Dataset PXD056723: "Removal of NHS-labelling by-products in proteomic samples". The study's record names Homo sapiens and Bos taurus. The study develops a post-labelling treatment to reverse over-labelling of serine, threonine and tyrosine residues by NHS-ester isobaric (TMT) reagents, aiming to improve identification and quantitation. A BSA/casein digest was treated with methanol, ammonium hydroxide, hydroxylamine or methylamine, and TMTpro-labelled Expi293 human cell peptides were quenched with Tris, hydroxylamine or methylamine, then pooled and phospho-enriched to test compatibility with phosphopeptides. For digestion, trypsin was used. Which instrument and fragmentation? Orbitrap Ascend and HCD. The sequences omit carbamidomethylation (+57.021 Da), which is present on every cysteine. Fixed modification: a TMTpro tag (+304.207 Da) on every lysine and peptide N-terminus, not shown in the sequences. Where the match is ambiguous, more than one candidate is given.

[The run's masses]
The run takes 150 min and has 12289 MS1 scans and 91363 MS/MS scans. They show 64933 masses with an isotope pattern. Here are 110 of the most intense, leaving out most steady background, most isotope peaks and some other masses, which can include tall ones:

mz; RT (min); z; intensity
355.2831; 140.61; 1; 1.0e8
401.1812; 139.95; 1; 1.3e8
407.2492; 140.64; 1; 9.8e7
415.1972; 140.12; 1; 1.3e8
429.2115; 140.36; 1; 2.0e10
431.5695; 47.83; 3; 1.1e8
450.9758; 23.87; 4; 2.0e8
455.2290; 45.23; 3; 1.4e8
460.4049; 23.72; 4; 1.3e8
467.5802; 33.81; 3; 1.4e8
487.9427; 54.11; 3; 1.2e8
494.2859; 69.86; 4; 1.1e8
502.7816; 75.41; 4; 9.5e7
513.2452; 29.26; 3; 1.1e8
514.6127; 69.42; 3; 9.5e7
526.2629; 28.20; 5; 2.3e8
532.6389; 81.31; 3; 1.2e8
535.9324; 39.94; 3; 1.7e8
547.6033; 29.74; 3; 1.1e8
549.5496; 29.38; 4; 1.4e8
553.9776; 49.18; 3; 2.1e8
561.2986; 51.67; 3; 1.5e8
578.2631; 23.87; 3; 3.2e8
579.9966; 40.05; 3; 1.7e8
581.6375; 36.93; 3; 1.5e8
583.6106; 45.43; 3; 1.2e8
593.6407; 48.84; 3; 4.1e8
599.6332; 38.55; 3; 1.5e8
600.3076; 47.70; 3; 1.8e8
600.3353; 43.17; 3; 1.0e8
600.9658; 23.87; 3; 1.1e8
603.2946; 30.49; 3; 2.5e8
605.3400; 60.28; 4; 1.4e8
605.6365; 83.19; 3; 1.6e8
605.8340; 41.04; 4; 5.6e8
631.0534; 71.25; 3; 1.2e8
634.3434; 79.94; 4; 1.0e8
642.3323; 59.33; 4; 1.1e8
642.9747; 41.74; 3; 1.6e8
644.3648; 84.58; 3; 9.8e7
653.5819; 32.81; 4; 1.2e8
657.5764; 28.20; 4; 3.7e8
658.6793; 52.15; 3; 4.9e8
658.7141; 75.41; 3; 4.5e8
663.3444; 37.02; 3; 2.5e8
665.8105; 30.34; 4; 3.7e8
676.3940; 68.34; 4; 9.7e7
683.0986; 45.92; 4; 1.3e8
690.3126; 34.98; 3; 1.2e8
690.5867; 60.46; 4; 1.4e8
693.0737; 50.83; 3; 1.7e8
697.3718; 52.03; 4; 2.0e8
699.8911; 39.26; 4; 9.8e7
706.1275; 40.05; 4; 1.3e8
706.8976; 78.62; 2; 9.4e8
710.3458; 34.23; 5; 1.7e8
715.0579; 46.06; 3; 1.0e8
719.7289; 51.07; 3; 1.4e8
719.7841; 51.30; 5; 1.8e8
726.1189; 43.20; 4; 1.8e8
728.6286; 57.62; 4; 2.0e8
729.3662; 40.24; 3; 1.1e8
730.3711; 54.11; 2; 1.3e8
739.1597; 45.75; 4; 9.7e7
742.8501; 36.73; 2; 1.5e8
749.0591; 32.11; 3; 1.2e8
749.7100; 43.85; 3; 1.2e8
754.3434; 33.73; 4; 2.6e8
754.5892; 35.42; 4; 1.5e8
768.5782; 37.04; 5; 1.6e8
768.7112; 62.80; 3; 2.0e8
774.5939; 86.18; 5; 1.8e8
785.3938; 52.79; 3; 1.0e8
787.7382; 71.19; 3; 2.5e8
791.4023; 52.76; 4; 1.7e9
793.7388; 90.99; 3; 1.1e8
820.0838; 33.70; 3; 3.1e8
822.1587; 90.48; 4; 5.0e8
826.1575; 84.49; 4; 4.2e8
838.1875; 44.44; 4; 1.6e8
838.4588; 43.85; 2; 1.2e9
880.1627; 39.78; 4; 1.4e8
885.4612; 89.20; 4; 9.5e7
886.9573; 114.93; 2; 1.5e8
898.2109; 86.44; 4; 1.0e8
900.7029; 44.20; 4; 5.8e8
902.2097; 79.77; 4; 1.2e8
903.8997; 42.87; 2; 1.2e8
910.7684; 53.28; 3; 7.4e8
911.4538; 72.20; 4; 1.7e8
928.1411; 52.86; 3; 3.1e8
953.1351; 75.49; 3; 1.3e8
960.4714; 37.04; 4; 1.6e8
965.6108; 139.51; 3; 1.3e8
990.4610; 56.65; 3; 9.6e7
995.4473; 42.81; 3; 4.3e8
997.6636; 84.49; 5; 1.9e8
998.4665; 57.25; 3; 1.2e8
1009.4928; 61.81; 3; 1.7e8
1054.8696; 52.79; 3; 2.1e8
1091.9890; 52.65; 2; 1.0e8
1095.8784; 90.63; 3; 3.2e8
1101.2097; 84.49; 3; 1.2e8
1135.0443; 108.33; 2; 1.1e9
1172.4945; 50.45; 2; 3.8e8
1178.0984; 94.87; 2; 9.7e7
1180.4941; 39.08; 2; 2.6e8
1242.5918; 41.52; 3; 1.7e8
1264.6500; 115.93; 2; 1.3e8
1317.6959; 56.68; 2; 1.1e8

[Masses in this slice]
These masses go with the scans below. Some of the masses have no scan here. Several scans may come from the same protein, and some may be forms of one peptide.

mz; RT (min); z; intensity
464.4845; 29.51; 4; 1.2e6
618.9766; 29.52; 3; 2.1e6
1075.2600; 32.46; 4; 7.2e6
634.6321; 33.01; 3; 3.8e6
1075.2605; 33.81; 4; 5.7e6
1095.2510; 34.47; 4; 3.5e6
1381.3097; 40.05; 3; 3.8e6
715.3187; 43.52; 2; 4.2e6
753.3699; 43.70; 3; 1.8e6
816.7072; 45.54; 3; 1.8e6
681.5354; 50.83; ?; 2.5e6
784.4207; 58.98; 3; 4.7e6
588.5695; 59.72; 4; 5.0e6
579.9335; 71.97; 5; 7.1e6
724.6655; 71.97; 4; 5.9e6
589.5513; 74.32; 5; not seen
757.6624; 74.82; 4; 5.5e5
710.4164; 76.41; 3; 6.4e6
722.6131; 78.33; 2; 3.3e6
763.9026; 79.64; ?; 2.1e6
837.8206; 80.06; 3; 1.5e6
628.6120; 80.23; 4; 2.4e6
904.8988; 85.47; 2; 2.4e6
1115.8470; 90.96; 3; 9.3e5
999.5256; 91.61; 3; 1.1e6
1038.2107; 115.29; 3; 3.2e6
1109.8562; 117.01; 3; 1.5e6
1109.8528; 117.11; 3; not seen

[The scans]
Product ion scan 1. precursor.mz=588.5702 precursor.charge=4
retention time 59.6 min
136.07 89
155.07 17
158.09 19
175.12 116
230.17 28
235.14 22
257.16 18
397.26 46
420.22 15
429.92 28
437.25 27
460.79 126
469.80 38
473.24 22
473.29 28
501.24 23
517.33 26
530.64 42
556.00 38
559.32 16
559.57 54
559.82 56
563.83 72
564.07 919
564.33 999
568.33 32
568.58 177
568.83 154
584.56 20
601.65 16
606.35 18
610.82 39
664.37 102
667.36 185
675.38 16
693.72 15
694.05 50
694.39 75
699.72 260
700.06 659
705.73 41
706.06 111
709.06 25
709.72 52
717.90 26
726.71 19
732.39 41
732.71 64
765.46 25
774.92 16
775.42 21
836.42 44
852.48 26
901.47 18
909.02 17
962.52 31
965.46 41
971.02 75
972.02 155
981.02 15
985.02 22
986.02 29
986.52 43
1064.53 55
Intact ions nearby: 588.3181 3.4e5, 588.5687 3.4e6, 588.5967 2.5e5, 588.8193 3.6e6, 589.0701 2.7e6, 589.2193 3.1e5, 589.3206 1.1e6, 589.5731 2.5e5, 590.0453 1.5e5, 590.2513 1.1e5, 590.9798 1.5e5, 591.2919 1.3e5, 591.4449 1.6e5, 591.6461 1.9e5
Match: KNS[+79.9663]LRVEGDNIYVR 99%
Assignments:
136.07	imm(Y)
158.09	y1-17
175.12	y1
257.16	y2-17
420.22	y3-17
429.92	b5(3+)
437.25	y3
460.79	b3-98(2+)
517.33	b4-98(2+)
564.07	prec-98(4+)
564.33	prec-98(4+) 13C
610.82	y10(2+)
664.37	y5
667.36	y11(2+)
836.42	y7
852.48	b10-98(2+)
901.47	b10(2+)
909.02	b11-98(2+)
965.46	y8
1064.53	y9

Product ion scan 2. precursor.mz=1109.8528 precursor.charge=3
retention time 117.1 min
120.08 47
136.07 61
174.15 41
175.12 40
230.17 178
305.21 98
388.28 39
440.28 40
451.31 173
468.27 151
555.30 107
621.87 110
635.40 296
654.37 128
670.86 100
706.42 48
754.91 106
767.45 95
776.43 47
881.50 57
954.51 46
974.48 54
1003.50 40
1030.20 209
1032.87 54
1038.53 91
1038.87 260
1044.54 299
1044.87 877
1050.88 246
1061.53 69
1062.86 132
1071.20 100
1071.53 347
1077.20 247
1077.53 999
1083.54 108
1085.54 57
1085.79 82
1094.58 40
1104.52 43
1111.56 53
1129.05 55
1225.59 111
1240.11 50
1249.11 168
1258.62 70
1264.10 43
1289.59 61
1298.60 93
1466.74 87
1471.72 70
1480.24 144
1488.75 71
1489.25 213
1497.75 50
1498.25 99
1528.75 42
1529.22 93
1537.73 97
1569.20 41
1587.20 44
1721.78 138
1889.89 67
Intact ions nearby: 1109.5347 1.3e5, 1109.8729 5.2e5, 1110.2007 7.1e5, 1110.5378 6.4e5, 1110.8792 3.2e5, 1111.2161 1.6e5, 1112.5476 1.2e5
Match: YSVLNNDDYFADVS[+79.9663]PLRATS[+79.9663]PSK 90%; or YSVLNNDDYFADVS[+79.9663]PLRAT[+79.9663]SPSK 10%
Positional isomers that this scan does not fully resolve.
Assignments (top candidate):
120.08	imm(F)
136.07	imm(Y)
305.21	tag ion
440.28	a1
451.31	y1
468.27	b1
555.30	b2
621.87	y9-98(2+)
635.40	y3
654.37	b3
670.86	y9(2+)
754.91	y11-98(2+)
767.45	b4
881.50	b5
974.48	y6
1077.20	prec-98(3+)
1225.59	b8
1721.78	b12

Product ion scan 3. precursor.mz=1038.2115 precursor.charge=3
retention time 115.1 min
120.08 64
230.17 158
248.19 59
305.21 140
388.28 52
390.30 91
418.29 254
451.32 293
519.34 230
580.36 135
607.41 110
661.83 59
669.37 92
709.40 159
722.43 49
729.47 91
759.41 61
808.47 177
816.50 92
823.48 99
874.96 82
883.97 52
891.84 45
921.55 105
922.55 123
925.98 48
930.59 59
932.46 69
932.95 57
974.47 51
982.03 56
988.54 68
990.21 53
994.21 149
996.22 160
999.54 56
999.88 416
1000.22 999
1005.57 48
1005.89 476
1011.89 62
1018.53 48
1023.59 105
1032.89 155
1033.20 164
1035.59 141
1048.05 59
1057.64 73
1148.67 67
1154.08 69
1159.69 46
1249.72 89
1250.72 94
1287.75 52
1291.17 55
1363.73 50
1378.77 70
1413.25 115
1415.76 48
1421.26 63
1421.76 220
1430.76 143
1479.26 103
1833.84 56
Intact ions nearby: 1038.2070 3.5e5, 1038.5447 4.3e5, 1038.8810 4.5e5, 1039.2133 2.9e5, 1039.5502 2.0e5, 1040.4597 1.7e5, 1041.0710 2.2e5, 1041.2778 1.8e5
Match: ITPLSLQTQGS[+79.9663]SHETLNIVEEK 40%; or ITPLSLQTQGSS[+79.9663]HETLNIVEEK 35%; or ITPLSLQT[+79.9663]QGSSHETLNIVEEK 20%
Positional isomers that this scan does not fully resolve.
Assignments (top candidate):
305.21	tag ion
390.30	a1
418.29	b1
451.32	y1
519.34	b2
580.36	y2
709.40	y3
729.47	b4
808.47	y4
816.50	b5
921.55	y5
922.55	y5 13C
932.46	b14(2+)
1035.59	y6
1057.64	b7
1148.67	y7
1249.72	y8
1250.72	y8 13C
1378.77	y9

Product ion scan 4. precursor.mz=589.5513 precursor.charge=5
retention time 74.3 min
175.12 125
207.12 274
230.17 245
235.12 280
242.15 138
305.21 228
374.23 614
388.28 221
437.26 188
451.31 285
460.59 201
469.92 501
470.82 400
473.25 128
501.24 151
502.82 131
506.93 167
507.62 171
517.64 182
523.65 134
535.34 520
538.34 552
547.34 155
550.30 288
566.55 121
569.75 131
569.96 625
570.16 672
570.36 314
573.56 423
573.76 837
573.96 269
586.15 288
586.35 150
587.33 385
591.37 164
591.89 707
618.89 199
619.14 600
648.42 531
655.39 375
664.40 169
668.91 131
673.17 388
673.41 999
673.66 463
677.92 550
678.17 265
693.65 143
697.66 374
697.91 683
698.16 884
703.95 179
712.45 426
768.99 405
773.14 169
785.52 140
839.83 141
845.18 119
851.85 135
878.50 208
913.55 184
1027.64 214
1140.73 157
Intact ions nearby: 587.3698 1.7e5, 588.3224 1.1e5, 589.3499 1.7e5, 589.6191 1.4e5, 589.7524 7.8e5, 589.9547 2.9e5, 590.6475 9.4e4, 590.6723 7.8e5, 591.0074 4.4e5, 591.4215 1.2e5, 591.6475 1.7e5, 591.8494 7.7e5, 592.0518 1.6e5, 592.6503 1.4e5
Match: S[+79.9663]PTKAPHLQLIEGKK 98%
Assignments:
305.21	tag ion
451.31	y1
469.92	b7(3+)
470.82	y3(2+)
502.82	b4-98(2+)
507.62	b8(3+)
535.34	y4(2+)
538.34	b5-98(2+)
550.30	b9(3+)
569.96	prec-98(5+)
570.16	prec-98(5+) 13C
570.36	prec-98(5+) 13C2
586.15	prec-17(5+)
586.35	prec-17(5+) 13C
587.33	b5(2+)
591.89	y5(2+)
648.42	y6(2+)
655.39	b7-98(2+)
703.95	y7-17(2+)
712.45	y7(2+)
768.99	y8(2+)

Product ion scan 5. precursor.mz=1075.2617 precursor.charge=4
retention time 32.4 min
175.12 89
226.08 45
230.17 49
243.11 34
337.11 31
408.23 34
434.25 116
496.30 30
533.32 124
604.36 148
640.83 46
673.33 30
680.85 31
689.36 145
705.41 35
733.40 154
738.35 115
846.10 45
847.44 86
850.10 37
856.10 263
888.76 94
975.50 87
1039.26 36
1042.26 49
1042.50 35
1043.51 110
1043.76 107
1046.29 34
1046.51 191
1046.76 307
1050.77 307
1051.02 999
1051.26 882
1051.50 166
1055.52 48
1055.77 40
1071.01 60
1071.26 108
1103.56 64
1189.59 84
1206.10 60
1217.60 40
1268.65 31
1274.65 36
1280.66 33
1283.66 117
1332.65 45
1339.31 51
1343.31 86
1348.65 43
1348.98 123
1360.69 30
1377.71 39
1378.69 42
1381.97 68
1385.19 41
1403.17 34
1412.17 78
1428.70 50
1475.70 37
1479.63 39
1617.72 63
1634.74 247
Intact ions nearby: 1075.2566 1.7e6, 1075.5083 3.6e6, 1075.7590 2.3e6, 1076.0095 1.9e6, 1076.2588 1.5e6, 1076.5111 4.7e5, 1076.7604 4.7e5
Match: EVAENQQNQSSDPEEEKGSQPPPAAES[+79.9663]QSSLRR 30%; or EVAENQQNQSSDPEEEKGSQPPPAAESQS[+79.9663]SLRR 30%; or EVAENQQNQSSDPEEEKGSQPPPAAESQSS[+79.9663]LRR 30%
Positional isomers that this scan does not fully resolve.
Assignments (top candidate):
175.12	y1
408.23	y7-98(2+)
434.25	b1
533.32	b2
604.36	b3
640.83	y12-98(2+)
689.36	y13-98(2+)
705.41	a4
733.40	b4
738.35	y13(2+)
847.44	b5
888.76	y21(3+)
975.50	b6
1050.77	prec-98(4+)
1051.02	prec-98(4+) 13C
1051.26	prec-98(4+) 13C2
1071.01	prec-17(4+)
1071.26	prec-17(4+) 13C
1103.56	b7
1217.60	b8
1280.66	y12-98
1283.66	y21-98(2+)
1332.65	y21(2+)
1377.71	y13-98
1403.17	b20-18(2+)
1412.17	b20(2+)
1475.70	y13
1617.72	b12-17
1634.74	b12

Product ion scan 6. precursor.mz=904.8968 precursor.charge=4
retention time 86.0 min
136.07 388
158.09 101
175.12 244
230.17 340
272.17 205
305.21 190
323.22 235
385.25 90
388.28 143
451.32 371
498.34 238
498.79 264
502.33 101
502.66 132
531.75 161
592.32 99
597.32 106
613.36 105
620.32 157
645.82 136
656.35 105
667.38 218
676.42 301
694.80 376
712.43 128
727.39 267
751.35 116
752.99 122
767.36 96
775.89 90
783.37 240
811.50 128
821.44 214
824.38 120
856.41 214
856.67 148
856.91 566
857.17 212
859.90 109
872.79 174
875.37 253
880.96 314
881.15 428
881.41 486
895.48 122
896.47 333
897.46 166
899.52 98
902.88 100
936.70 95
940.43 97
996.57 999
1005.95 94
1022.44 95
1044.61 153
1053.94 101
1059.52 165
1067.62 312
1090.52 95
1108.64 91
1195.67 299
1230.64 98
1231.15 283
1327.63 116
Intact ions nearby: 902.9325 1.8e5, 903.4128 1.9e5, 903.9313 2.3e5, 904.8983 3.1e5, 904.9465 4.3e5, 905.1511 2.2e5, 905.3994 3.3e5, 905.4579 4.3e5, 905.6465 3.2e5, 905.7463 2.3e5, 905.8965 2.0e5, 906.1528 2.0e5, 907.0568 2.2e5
Match: DCFGLY[+79.9663]GEPSEGTTGQAESSCHPGEQK 45%; or PCS[+79.9663]HSCHNAPGRFSCSCPVGFALARDER 15%; or DCFGLYGEPS[+79.9663]EGTTGQAESSCHPGEQK 10%; or something else 30%
Assignments (top candidate):
136.07	imm(Y)
305.21	tag ion
451.32	y1
767.36	y11(2+)
859.90	y13(2+)
897.46	b5

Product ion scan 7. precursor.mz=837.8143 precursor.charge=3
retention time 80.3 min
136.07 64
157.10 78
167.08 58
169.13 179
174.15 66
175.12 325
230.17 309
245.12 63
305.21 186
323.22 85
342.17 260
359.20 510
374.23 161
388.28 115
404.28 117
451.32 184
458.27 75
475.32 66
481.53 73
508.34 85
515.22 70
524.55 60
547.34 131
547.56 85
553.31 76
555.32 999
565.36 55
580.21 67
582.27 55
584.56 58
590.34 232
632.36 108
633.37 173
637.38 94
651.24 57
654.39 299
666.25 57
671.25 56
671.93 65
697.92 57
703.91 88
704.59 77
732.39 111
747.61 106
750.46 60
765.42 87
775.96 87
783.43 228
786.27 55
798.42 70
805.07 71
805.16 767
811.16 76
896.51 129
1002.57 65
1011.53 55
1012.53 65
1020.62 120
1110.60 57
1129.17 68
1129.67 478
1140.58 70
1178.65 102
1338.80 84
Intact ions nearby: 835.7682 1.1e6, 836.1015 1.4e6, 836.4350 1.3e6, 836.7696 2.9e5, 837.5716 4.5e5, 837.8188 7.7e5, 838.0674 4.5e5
Match: S[+79.9663]PTKAPHLQLIEGK 99%
Assignments:
305.21	tag ion
451.32	y1
508.34	y2
637.38	y3
750.46	y4
775.96	b9-98(2+)
805.16	prec-98(3+)
1002.57	b12(2+)
1020.62	y13(2+)
1338.80	y9

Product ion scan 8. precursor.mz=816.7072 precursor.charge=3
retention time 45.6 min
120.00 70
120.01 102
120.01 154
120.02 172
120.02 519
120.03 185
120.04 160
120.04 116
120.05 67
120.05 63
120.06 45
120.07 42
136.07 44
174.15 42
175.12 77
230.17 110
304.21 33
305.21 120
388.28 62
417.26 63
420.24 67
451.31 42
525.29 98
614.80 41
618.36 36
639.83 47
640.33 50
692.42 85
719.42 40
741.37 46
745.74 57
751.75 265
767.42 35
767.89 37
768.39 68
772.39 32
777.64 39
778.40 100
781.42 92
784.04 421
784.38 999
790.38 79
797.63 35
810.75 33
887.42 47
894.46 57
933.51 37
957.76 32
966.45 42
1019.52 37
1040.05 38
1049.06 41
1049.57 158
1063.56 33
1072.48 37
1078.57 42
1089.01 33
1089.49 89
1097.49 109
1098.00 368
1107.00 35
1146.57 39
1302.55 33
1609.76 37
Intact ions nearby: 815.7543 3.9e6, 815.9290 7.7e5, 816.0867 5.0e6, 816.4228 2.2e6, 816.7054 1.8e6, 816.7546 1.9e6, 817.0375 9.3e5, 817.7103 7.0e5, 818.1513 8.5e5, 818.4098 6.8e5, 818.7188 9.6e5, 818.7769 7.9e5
Match: DSAYFS[+79.9663]DNDSEPEKR 98%
Assignments:
136.07	imm(Y)
175.12	y1
304.21	y2(2+)
305.21	tag ion
417.26	y4(2+)
420.24	b1
525.29	y6(2+)
639.83	y8(2+)
640.33	y8(2+) 13C
741.37	b4
784.04	prec-98(3+)
784.38	prec-98(3+) 13C
1072.48	b7-98
1609.76	y11-98

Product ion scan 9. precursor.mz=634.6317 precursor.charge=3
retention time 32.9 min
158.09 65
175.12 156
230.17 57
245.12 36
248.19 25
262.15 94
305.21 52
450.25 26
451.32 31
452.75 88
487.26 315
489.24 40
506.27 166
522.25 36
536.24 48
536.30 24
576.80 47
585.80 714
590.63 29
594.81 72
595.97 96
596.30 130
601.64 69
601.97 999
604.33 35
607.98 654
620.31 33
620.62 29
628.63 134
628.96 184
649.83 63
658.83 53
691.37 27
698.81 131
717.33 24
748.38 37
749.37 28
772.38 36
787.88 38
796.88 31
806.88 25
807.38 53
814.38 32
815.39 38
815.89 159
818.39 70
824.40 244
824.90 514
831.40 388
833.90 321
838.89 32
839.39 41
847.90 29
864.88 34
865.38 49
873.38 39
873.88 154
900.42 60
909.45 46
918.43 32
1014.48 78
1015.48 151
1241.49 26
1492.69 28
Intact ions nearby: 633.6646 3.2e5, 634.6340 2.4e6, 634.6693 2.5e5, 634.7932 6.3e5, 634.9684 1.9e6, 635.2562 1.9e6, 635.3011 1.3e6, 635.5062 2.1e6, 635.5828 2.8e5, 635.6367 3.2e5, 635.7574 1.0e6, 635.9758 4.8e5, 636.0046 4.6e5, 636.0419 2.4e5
Match: GNQSGRS[+79.9663]PNNPFSR 99%
Assignments:
158.09	y1-17
175.12	y1
245.12	y2-17
262.15	y2
305.21	tag ion
452.75	b6(2+)
487.26	b7-98(2+)
489.24	y4-17
506.27	y4
536.24	b7(2+)
601.97	prec-98(3+)
604.33	b3
620.31	y5
628.63	prec-18(3+)
628.96	prec-17(3+)
649.83	b10-98(2+)
691.37	b4
698.81	b10(2+)
717.33	y6-17
748.38	b5
814.38	y7-17
831.40	y7
900.42	y8-98

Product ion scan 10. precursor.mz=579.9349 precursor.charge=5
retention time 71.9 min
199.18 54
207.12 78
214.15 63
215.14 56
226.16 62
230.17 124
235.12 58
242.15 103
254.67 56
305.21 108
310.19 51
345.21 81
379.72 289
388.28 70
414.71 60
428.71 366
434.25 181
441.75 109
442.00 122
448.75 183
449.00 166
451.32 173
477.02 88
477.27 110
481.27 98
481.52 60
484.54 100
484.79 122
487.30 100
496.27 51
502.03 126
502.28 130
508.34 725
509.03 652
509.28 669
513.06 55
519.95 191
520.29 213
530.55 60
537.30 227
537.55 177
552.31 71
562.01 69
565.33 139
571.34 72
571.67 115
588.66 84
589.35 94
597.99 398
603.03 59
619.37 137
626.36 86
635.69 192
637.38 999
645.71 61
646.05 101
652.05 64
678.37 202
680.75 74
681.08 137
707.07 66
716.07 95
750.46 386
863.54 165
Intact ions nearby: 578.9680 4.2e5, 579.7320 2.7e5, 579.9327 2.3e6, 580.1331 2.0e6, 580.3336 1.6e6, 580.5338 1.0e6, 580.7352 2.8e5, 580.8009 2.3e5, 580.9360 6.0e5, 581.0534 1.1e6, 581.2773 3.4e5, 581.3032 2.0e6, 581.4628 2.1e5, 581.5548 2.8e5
Relative to scan 7, this peptide measures about 384.22 Da heavier. Recurring here: that scan's y1, y2, y3 and y4.
Match: EVRS[+79.9663]PTKAPHLQLIEGK 99%
Assignments:
207.12	internal PH-28
214.15	internal LQ-28
226.16	y1(2+)
235.12	internal PH
242.15	internal LQ
254.67	y2(2+)
305.21	tag ion
310.19	y3-18(2+)
345.21	b3(2+)
379.72	b4-98(2+)
428.71	b4(2+)
434.25	b1
451.32	y1
487.30	y6-18(2+)
496.27	b7(3+)
508.34	y2
519.95	b8(3+)
520.29	b8(3+) 13C
552.31	b9(3+)
597.99	b10(3+)
619.37	y3-18
635.69	b11(3+)
637.38	y3
678.37	b12(3+)
680.75	y13(3+)
681.08	y13(3+) 13C
716.07	b13(3+)
750.46	y4
863.54	y5

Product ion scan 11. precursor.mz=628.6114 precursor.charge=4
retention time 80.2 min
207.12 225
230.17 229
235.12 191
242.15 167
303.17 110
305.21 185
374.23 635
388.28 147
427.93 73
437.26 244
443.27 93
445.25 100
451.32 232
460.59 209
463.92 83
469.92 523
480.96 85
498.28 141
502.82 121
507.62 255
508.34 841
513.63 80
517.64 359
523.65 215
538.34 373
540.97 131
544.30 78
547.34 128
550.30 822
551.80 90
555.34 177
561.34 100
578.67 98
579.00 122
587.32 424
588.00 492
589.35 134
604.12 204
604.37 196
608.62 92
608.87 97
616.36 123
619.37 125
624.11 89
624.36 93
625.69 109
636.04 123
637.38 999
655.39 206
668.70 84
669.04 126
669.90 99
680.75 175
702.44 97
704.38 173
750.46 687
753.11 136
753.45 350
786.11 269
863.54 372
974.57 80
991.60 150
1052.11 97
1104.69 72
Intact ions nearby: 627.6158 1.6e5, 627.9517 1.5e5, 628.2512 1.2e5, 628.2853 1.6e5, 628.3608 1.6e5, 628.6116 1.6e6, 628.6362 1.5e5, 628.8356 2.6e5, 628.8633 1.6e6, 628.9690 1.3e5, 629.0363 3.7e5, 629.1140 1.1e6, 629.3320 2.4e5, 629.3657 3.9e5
Same neutral mass as scan 7, at another charge and at about the same time. The peaks in common include scan 7's y1, y2, y3 and y4.
Match: S[+79.9663]PTKAPHLQLIEGK 99%
Assignments:
207.12	internal PH-28
235.12	internal PH
242.15	internal LQ
305.21	tag ion
451.32	y1
469.92	b7(3+)
502.82	b4-98(2+)
507.62	b8(3+)
508.34	y2
538.34	b5-98(2+)
550.30	b9(3+)
551.80	b4(2+)
587.32	b5(2+)
588.00	b10(3+)
604.12	prec-98(4+)
604.37	prec-98(4+) 13C
619.37	y3-18
624.11	prec-18(4+)
624.36	prec-17(4+)
625.69	b11(3+)
637.38	y3
655.39	b7-98(2+)
668.70	b12(3+)
669.04	b12(3+) 13C
669.90	y9(2+)
680.75	y13(3+)
702.44	internal PTKA
704.38	b7(2+)
750.46	y4
863.54	y5
974.57	y6-17
991.60	y6
1104.69	y7

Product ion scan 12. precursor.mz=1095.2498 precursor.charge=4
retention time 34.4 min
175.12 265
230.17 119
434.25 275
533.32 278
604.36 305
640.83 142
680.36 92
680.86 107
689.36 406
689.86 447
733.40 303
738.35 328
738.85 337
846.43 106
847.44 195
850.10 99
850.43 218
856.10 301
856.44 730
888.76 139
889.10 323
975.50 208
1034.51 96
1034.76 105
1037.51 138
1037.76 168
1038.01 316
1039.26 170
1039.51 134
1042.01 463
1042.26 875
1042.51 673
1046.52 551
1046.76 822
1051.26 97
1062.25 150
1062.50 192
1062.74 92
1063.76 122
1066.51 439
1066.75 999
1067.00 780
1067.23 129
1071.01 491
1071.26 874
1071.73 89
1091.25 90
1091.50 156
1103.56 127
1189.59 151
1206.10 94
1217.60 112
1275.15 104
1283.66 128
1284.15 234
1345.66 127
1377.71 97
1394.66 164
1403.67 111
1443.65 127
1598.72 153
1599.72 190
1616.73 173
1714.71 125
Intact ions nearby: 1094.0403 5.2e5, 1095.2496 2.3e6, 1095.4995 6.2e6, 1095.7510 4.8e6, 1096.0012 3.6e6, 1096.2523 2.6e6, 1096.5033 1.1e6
Match: EVAENQQNQSS[+79.9663]DPEEEKGSQPPPAAESQS[+79.9663]SLRR 15%; or EVAENQQNQSS[+79.9663]DPEEEKGSQPPPAAES[+79.9663]QSSLRR 15%; or EVAENQQNQSS[+79.9663]DPEEEKGSQPPPAAESQSS[+79.9663]LRR 15%; or EVAENQQNQS[+79.9663]SDPEEEKGSQPPPAAESQS[+79.9663]SLRR 15%; or something else 40%
Positional isomers that this scan does not fully resolve.
Assignments (top candidate):
175.12	y1
434.25	b1
533.32	b2
604.36	b3
640.83	y12-98(2+)
689.36	y13-98(2+)
689.86	y13-98(2+) 13C
733.40	b4
738.35	y13(2+)
738.85	y13(2+) 13C
847.44	b5
888.76	y21(3+)
889.10	y21(3+) 13C
975.50	b6
1103.56	b7
1217.60	b8
1283.66	y21-98(2+)
1284.15	y21-98(2+) 13C
1345.66	b9
1377.71	y13-98
1443.65	b20-17(2+)
1616.73	b12-98
1714.71	b12

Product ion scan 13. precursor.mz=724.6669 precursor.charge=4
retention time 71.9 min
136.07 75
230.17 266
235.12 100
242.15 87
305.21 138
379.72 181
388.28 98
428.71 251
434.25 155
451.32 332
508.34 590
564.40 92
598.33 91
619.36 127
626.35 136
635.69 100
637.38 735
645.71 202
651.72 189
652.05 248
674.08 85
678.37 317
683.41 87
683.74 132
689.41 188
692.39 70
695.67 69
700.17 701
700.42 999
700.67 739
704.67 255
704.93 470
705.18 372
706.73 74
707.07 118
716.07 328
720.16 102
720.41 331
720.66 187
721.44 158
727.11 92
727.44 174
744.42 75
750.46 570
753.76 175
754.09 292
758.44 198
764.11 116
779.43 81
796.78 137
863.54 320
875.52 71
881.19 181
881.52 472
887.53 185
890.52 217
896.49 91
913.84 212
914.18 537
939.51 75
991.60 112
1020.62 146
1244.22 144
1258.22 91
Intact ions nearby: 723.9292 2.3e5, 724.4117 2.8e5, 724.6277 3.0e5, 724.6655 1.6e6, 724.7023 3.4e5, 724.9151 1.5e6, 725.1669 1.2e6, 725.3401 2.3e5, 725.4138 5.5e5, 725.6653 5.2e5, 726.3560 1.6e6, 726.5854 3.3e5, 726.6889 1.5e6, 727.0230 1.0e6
The same neutral mass as scan 10, in a different charge state and at about the same time. Recurring here: scan 10's b11(3+), b12(3+), b13(3+), y1, y2, y3, y4 and y5.
Match: EVRS[+79.9663]PTKAPHLQLIEGK 99%
Assignments:
235.12	internal PH
242.15	internal LQ
305.21	tag ion
379.72	b4-98(2+)
428.71	b4(2+)
434.25	b1
451.32	y1
508.34	y2
619.36	y3-18
635.69	b11(3+)
637.38	y3
678.37	b12(3+)
700.17	prec-98(4+)
700.42	prec-98(4+) 13C
700.67	prec-98(4+) 13C2
716.07	b13(3+)
720.16	prec-18(4+)
720.41	prec-17(4+)
720.66	prec-17(4+) 13C
750.46	y4
753.76	b14(3+)
754.09	b14(3+) 13C
758.44	b4-98
779.43	b8(2+)
796.78	b15(3+)
863.54	y5
896.49	b10(2+)
991.60	y6
1020.62	y13(2+)

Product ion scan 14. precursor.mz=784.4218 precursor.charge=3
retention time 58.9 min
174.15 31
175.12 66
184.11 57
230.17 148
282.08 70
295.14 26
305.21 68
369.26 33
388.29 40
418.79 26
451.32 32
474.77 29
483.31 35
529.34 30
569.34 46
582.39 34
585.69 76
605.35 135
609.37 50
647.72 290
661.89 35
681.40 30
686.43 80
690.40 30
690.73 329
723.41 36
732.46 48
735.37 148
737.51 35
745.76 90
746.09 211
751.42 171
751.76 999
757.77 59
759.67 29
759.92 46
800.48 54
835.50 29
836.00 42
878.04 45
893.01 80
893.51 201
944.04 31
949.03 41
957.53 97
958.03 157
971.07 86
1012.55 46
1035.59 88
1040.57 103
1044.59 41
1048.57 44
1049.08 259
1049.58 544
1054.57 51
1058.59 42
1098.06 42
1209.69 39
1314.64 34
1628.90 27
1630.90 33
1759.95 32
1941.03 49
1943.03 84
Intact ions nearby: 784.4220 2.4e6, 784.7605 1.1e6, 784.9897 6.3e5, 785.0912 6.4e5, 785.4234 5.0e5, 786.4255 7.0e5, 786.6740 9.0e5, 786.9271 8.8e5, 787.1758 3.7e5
Match: KNS[+79.9663]LRVEGDNIYVR 35%; or KNSLRVEGDNIY[+79.9663]VR 20%; or something else 45%
Positional isomers that this scan does not fully resolve.
Assignments (top candidate):
175.12	y1
305.21	tag ion
369.26	b1(2+)
737.51	b1
751.76	prec-98(3+)
949.03	b11-18(2+)
958.03	b11(2+)

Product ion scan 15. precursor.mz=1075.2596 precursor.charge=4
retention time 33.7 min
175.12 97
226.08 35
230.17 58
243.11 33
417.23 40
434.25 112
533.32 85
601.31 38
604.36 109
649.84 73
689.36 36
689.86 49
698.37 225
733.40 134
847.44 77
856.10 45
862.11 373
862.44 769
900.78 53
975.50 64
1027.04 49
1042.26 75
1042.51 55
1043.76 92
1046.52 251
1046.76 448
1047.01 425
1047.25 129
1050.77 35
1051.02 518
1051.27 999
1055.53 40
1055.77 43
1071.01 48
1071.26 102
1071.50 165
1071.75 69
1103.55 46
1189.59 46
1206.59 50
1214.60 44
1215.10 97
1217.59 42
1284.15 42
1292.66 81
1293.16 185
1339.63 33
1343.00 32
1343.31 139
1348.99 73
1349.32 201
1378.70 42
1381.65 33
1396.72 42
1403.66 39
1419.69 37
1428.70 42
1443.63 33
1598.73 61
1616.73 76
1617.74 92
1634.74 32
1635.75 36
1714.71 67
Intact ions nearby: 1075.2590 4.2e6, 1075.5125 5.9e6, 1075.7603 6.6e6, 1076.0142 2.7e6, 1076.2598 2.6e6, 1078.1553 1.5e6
Match: EVAENQQNQS[+79.9663]SDPEEEKGSQPPPAAESQSSLRR 50%; or EVAENQQNQSS[+79.9663]DPEEEKGSQPPPAAESQSSLRR 35%; or something else 15%
Positional isomers that this scan does not fully resolve.
Assignments (top candidate):
175.12	y1
417.23	y7(2+)
434.25	b1
533.32	b2
601.31	y11(2+)
604.36	b3
649.84	y12(2+)
689.36	y13-18(2+)
689.86	y13-17(2+)
698.37	y13(2+)
733.40	b4
847.44	b5
862.11	y21(3+)
862.44	y21(3+) 13C
975.50	b6
1050.77	prec-98(4+)
1103.55	b7
1217.59	b8
1284.15	y21-17(2+)
1292.66	y21(2+)
1293.16	y21(2+) 13C
1378.70	y13-17
1443.63	b20-17(2+)
1616.73	b12-98
1617.74	b12-98 13C
1714.71	b12

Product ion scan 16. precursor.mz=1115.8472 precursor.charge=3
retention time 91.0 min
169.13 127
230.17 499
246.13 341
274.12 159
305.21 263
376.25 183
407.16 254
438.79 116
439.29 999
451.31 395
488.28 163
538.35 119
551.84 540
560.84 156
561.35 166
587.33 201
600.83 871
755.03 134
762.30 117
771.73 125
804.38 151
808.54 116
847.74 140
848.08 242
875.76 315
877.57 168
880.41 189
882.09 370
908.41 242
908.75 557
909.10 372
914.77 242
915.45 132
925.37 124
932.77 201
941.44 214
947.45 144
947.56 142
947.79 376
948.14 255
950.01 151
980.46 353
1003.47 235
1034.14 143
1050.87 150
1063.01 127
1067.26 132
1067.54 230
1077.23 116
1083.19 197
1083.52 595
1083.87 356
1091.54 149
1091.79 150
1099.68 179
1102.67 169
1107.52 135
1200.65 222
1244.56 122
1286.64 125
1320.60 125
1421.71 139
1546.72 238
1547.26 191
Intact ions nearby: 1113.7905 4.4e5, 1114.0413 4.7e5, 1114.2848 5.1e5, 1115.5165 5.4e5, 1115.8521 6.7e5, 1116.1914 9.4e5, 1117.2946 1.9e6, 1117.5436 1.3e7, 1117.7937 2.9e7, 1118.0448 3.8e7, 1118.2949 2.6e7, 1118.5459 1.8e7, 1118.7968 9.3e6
Match: unknown

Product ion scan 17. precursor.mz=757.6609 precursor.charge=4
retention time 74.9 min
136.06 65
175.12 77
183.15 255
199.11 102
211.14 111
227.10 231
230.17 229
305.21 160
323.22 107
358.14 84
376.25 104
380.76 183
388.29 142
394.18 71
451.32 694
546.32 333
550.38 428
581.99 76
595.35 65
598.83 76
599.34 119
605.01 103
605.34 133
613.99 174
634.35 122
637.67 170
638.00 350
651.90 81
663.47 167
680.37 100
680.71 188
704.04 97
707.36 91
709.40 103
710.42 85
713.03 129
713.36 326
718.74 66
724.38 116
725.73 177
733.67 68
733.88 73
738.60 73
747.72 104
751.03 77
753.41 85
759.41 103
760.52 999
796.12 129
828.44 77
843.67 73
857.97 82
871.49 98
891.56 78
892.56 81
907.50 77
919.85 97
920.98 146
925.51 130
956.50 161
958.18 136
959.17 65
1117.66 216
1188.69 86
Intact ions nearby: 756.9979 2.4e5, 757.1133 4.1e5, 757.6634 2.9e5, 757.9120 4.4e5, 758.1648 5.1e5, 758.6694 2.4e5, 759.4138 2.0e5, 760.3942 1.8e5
Match: ATS[+79.9663]PSKSVAHGQAPEMPLVK 80%; or AT[+79.9663]SPSKSVAHGQAPEMPLVK 5%
Positional isomers that this scan does not fully resolve.
Assignments (top candidate):
183.15	internal PL-28
199.11	internal PE-28
211.14	internal PL
227.10	internal PE
305.21	tag ion
358.14	internal PEM
376.25	b1
380.76	y4(2+)
394.18	internal AHGQ
451.32	y1
546.32	b3-98
550.38	y2
613.99	b12(3+)
637.67	b13(3+)
638.00	b13(3+) 13C
663.47	y3
710.42	b9-98(2+)
713.03	b15(3+)
713.36	b15(3+) 13C
753.41	prec-17(4+)
759.41	b9(2+)
760.52	y4
871.49	b12-98(2+)
891.56	y5
892.56	y5 13C
1117.66	y7
1188.69	y8

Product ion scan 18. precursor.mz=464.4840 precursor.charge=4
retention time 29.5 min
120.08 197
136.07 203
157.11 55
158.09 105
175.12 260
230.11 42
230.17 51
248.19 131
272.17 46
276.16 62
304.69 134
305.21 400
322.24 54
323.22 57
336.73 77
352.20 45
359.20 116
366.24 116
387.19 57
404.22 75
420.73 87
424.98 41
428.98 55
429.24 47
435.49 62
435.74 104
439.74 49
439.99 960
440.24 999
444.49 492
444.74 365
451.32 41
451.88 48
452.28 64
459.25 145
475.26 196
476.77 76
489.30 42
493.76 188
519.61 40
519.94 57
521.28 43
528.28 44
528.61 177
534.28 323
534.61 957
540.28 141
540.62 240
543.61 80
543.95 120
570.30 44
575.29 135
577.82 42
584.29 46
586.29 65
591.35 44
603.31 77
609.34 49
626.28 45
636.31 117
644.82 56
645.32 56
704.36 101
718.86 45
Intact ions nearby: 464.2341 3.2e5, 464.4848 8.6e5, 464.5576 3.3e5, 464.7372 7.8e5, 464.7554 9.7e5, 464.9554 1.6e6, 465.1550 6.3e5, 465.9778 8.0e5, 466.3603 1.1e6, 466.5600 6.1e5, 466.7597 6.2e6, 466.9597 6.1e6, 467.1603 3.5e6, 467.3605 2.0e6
Match: FRYS[+79.9663]GRTQAQTR 98%
Assignments:
120.08	imm(F)
136.07	imm(Y)
157.11	y1-18
158.09	y1-17
175.12	y1
276.16	y2
304.69	b2(2+)
305.21	tag ion
387.19	y3-17
404.22	y3
420.73	b4-98(2+)
439.99	prec-98(4+)
440.24	prec-98(4+) 13C
452.28	b1
459.25	y8(2+)
475.26	y4
493.76	y9-98(2+)
575.29	y10-98(2+)
577.82	b7-98(2+)
586.29	y5-17
591.35	b2-17
603.31	y5
704.36	y6

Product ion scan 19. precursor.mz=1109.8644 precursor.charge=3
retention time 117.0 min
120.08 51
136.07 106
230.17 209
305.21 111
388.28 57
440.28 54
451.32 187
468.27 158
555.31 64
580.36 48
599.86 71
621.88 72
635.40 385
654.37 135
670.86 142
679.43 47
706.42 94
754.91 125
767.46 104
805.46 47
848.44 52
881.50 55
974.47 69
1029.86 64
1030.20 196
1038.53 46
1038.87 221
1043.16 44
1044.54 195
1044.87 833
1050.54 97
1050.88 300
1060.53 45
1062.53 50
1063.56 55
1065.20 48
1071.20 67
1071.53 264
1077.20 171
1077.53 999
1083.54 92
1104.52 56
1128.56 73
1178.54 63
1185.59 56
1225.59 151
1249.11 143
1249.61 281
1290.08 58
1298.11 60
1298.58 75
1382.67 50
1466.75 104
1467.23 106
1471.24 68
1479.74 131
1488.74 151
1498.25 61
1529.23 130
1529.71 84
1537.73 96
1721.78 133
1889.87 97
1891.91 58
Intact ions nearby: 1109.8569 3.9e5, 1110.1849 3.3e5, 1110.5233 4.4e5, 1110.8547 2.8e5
Same precursor as scan 2 and at about the same time. The peaks in common include that scan's b3, b4, b5, b8, b12, y1, y3 and y9(2+).
Match: YSVLNNDDYFADVS[+79.9663]PLRATS[+79.9663]PSK 95%
Assignments:
120.08	imm(F)
136.07	imm(Y)
305.21	tag ion
440.28	a1
451.32	y1
468.27	b1
555.31	b2
621.88	y9-98(2+)
635.40	y3
654.37	b3
670.86	y9(2+)
754.91	y11-98(2+)
767.46	b4
805.46	y5-98
881.50	b5
1077.20	prec-98(3+)
1128.56	b17-98(2+)
1225.59	b8
1721.78	b12
1889.87	b14-98

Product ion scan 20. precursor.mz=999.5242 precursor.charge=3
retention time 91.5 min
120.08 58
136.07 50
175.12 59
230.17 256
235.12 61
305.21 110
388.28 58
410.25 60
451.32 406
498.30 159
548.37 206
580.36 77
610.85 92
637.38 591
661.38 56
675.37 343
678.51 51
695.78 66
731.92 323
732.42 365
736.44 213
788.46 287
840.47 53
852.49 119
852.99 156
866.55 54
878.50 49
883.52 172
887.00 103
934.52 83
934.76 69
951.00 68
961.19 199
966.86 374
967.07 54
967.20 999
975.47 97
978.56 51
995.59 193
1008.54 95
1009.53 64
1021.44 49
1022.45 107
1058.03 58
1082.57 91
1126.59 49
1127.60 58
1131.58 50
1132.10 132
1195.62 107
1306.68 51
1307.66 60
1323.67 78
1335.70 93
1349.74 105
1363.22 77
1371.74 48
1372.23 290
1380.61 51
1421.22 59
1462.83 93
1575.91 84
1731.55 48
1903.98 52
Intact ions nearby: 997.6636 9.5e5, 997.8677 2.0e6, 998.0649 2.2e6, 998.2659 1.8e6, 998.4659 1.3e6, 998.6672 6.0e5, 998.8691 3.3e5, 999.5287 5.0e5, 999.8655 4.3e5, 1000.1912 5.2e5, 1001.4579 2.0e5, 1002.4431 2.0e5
Match: KEEPQELLQS[+79.9663]QDFVGEK 99%
Assignments:
120.08	imm(F)
305.21	tag ion
451.32	y1
498.30	b3(2+)
580.36	y2
610.85	b5(2+)
637.38	y3
675.37	b6(2+)
731.92	b7(2+)
732.42	b7(2+) 13C
736.44	y4
788.46	b8(2+)
852.49	b9(2+)
852.99	b9(2+) 13C
866.55	b2
883.52	y5
887.00	b10-98(2+)
966.86	prec-98(3+)
967.20	prec-98(3+) 13C
995.59	b3
1008.54	b12-98(2+)
1126.59	y7
1127.60	y7 13C
1195.62	y8-98
1323.67	y9-98
1349.74	b6
1462.83	b7
1575.91	b8
1903.98	y14-98

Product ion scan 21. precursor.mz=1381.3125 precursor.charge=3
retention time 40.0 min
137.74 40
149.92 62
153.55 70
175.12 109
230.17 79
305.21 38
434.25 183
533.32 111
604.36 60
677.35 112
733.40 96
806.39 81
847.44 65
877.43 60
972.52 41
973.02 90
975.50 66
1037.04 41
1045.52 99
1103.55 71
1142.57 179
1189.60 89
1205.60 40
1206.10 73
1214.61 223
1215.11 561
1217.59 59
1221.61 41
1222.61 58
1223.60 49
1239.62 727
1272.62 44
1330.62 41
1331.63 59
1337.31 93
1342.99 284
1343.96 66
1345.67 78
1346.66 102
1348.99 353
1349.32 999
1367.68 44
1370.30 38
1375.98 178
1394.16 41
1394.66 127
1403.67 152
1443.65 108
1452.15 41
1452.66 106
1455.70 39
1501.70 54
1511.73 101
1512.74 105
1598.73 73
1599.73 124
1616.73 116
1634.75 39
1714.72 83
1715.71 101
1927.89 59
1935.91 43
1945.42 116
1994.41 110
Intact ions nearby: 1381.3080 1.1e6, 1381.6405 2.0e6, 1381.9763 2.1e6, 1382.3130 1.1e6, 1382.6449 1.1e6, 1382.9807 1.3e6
Match: EVAENQQNQSS[+79.9663]DPEEEKGSQPPPAAESQSSLR 55%; or EVAENQQNQS[+79.9663]SDPEEEKGSQPPPAAESQSSLR 40%
Positional isomers that this scan does not fully resolve.
Assignments (top candidate):
175.12	y1
305.21	tag ion
434.25	b1
533.32	b2
604.36	b3
677.35	y6
733.40	b4
806.39	y7
847.44	b5
877.43	y8
972.52	y16(2+)
973.02	y16(2+) 13C
975.50	b6
1037.04	y17(2+)
1045.52	y10
1103.55	b7
1142.57	y11
1205.60	y20-18(2+)
1206.10	y20-17(2+)
1214.61	y20(2+)
1215.11	y20(2+) 13C
1217.59	b8
1221.61	y12-18
1222.61	y12-18 13C
1239.62	y12
1345.67	b9
1367.68	y13
1443.65	b20-17(2+)
1452.15	b20(2+)
1452.66	b20(2+) 13C
1501.70	b11-98
1511.73	y15
1512.74	y15 13C
1616.73	b12-98
1714.72	b12
1715.71	b12 13C

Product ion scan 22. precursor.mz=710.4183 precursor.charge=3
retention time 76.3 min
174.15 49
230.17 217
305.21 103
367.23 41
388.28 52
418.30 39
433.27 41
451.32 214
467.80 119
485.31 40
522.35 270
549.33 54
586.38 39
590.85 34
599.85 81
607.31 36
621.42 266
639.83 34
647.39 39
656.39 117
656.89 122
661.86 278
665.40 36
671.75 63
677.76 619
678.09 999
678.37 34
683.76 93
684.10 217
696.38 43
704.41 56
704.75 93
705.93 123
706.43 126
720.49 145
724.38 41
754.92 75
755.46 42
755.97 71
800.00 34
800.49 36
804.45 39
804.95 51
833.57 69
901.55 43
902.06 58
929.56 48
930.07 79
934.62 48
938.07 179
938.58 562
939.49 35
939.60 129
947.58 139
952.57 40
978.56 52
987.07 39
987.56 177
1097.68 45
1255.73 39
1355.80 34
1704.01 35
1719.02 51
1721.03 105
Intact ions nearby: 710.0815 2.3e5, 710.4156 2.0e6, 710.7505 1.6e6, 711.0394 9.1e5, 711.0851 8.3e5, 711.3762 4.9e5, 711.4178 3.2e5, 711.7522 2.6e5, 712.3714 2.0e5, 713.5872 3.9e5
Match: QKS[+79.9663]YTLVVAK 99%
Assignments:
305.21	tag ion
433.27	b1
451.32	y1
467.80	b3-98(2+)
522.35	y2
549.33	b4-98(2+)
599.85	b5-98(2+)
621.42	y3
639.83	b5-18(2+)
656.39	b6-98(2+)
656.89	b6-98(2+) 13C
677.76	prec-98(3+)
678.09	prec-98(3+) 13C
696.38	b6-18(2+)
704.41	prec-18(3+)
704.75	prec-18(3+) 13C
720.49	y4
754.92	b7(2+)
755.46	b8-98(2+)
755.97	b8-98(2+) 13C
800.00	y9-98(2+)
804.45	b8(2+)
804.95	b8(2+) 13C
833.57	y5
934.62	y6
1097.68	y7

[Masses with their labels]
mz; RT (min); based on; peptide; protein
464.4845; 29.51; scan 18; FRYS[+79.9663]GRTQAQTR; EPB41L2 (or a close relative)
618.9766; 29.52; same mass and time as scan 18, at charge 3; FRYS[+79.9663]GRTQAQTR; EPB41L2 (or a close relative)
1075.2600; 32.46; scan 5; EVAENQQNQSSDPEEEKGSQPPPAAES[+79.9663]QSSLRR (site uncertain); EPB41L2
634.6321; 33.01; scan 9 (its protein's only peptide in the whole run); GNQSGRS[+79.9663]PNNPFSR; TTF2 (rests on one peptide)
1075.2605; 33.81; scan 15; EVAENQQNQS[+79.9663]SDPEEEKGSQPPPAAESQSSLRR (site uncertain); EPB41L2
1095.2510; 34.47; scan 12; EVAENQQNQSS[+79.9663]DPEEEKGSQPPPAAESQS[+79.9663]SLRR (only a guess); EPB41L2, if the peptide is right
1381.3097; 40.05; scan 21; EVAENQQNQSS[+79.9663]DPEEEKGSQPPPAAESQSSLR (site uncertain); EPB41L2
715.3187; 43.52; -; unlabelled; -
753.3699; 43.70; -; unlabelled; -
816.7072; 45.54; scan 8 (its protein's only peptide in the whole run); DSAYFS[+79.9663]DNDSEPEKR; LMTK2 (rests on one peptide)
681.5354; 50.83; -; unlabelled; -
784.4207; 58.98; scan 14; KNS[+79.9663]LRVEGDNIYVR (only a guess); EPB41L2, if the peptide is right
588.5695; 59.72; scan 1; KNS[+79.9663]LRVEGDNIYVR; EPB41L2
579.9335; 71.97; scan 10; EVRS[+79.9663]PTKAPHLQLIEGK; EPB41L2
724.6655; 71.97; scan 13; EVRS[+79.9663]PTKAPHLQLIEGK; EPB41L2
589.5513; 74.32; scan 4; S[+79.9663]PTKAPHLQLIEGKK; EPB41L2
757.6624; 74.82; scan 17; ATS[+79.9663]PSKSVAHGQAPEMPLVK (site uncertain); KNOP1
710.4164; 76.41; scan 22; QKS[+79.9663]YTLVVAK; EPB41L2
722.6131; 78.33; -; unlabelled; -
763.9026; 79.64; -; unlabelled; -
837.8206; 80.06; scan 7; S[+79.9663]PTKAPHLQLIEGK; EPB41L2
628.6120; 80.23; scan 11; S[+79.9663]PTKAPHLQLIEGK; EPB41L2
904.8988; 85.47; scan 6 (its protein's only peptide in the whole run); DCFGLY[+79.9663]GEPSEGTTGQAESSCHPGEQK (only a guess); NCOA2, if the peptide is right (rests on one peptide)
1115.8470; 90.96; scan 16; unlabelled; -
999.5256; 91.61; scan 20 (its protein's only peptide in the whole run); KEEPQELLQS[+79.9663]QDFVGEK; ATE1 (rests on one peptide)
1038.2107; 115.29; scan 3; ITPLSLQTQGS[+79.9663]SHETLNIVEEK (site uncertain); EPB41L2
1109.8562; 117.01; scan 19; YSVLNNDDYFADVS[+79.9663]PLRATS[+79.9663]PSK; KNOP1
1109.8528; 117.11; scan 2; YSVLNNDDYFADVS[+79.9663]PLRATS[+79.9663]PSK (site uncertain); KNOP1

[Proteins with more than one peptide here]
- Scans 1, 3, 4, 5, 7, 10, 11, 13, 15, 18, 21 and 22: 9 peptides of Band 4.1-like protein 2 (EPB41L2, O43491). These scans cover residues 29-61, 85-94, 515-526, 595-625 and 672-693 of its 1005 residues. 1 of the peptides could also come from a close relative. Scans 12 and 14 may belong here too.
- Scans 2, 17 and 19: 2 peptides of Lysine-rich nucleolar protein 1 (KNOP1, Q1ED39). These scans cover residues 29-65 of its 458 residues.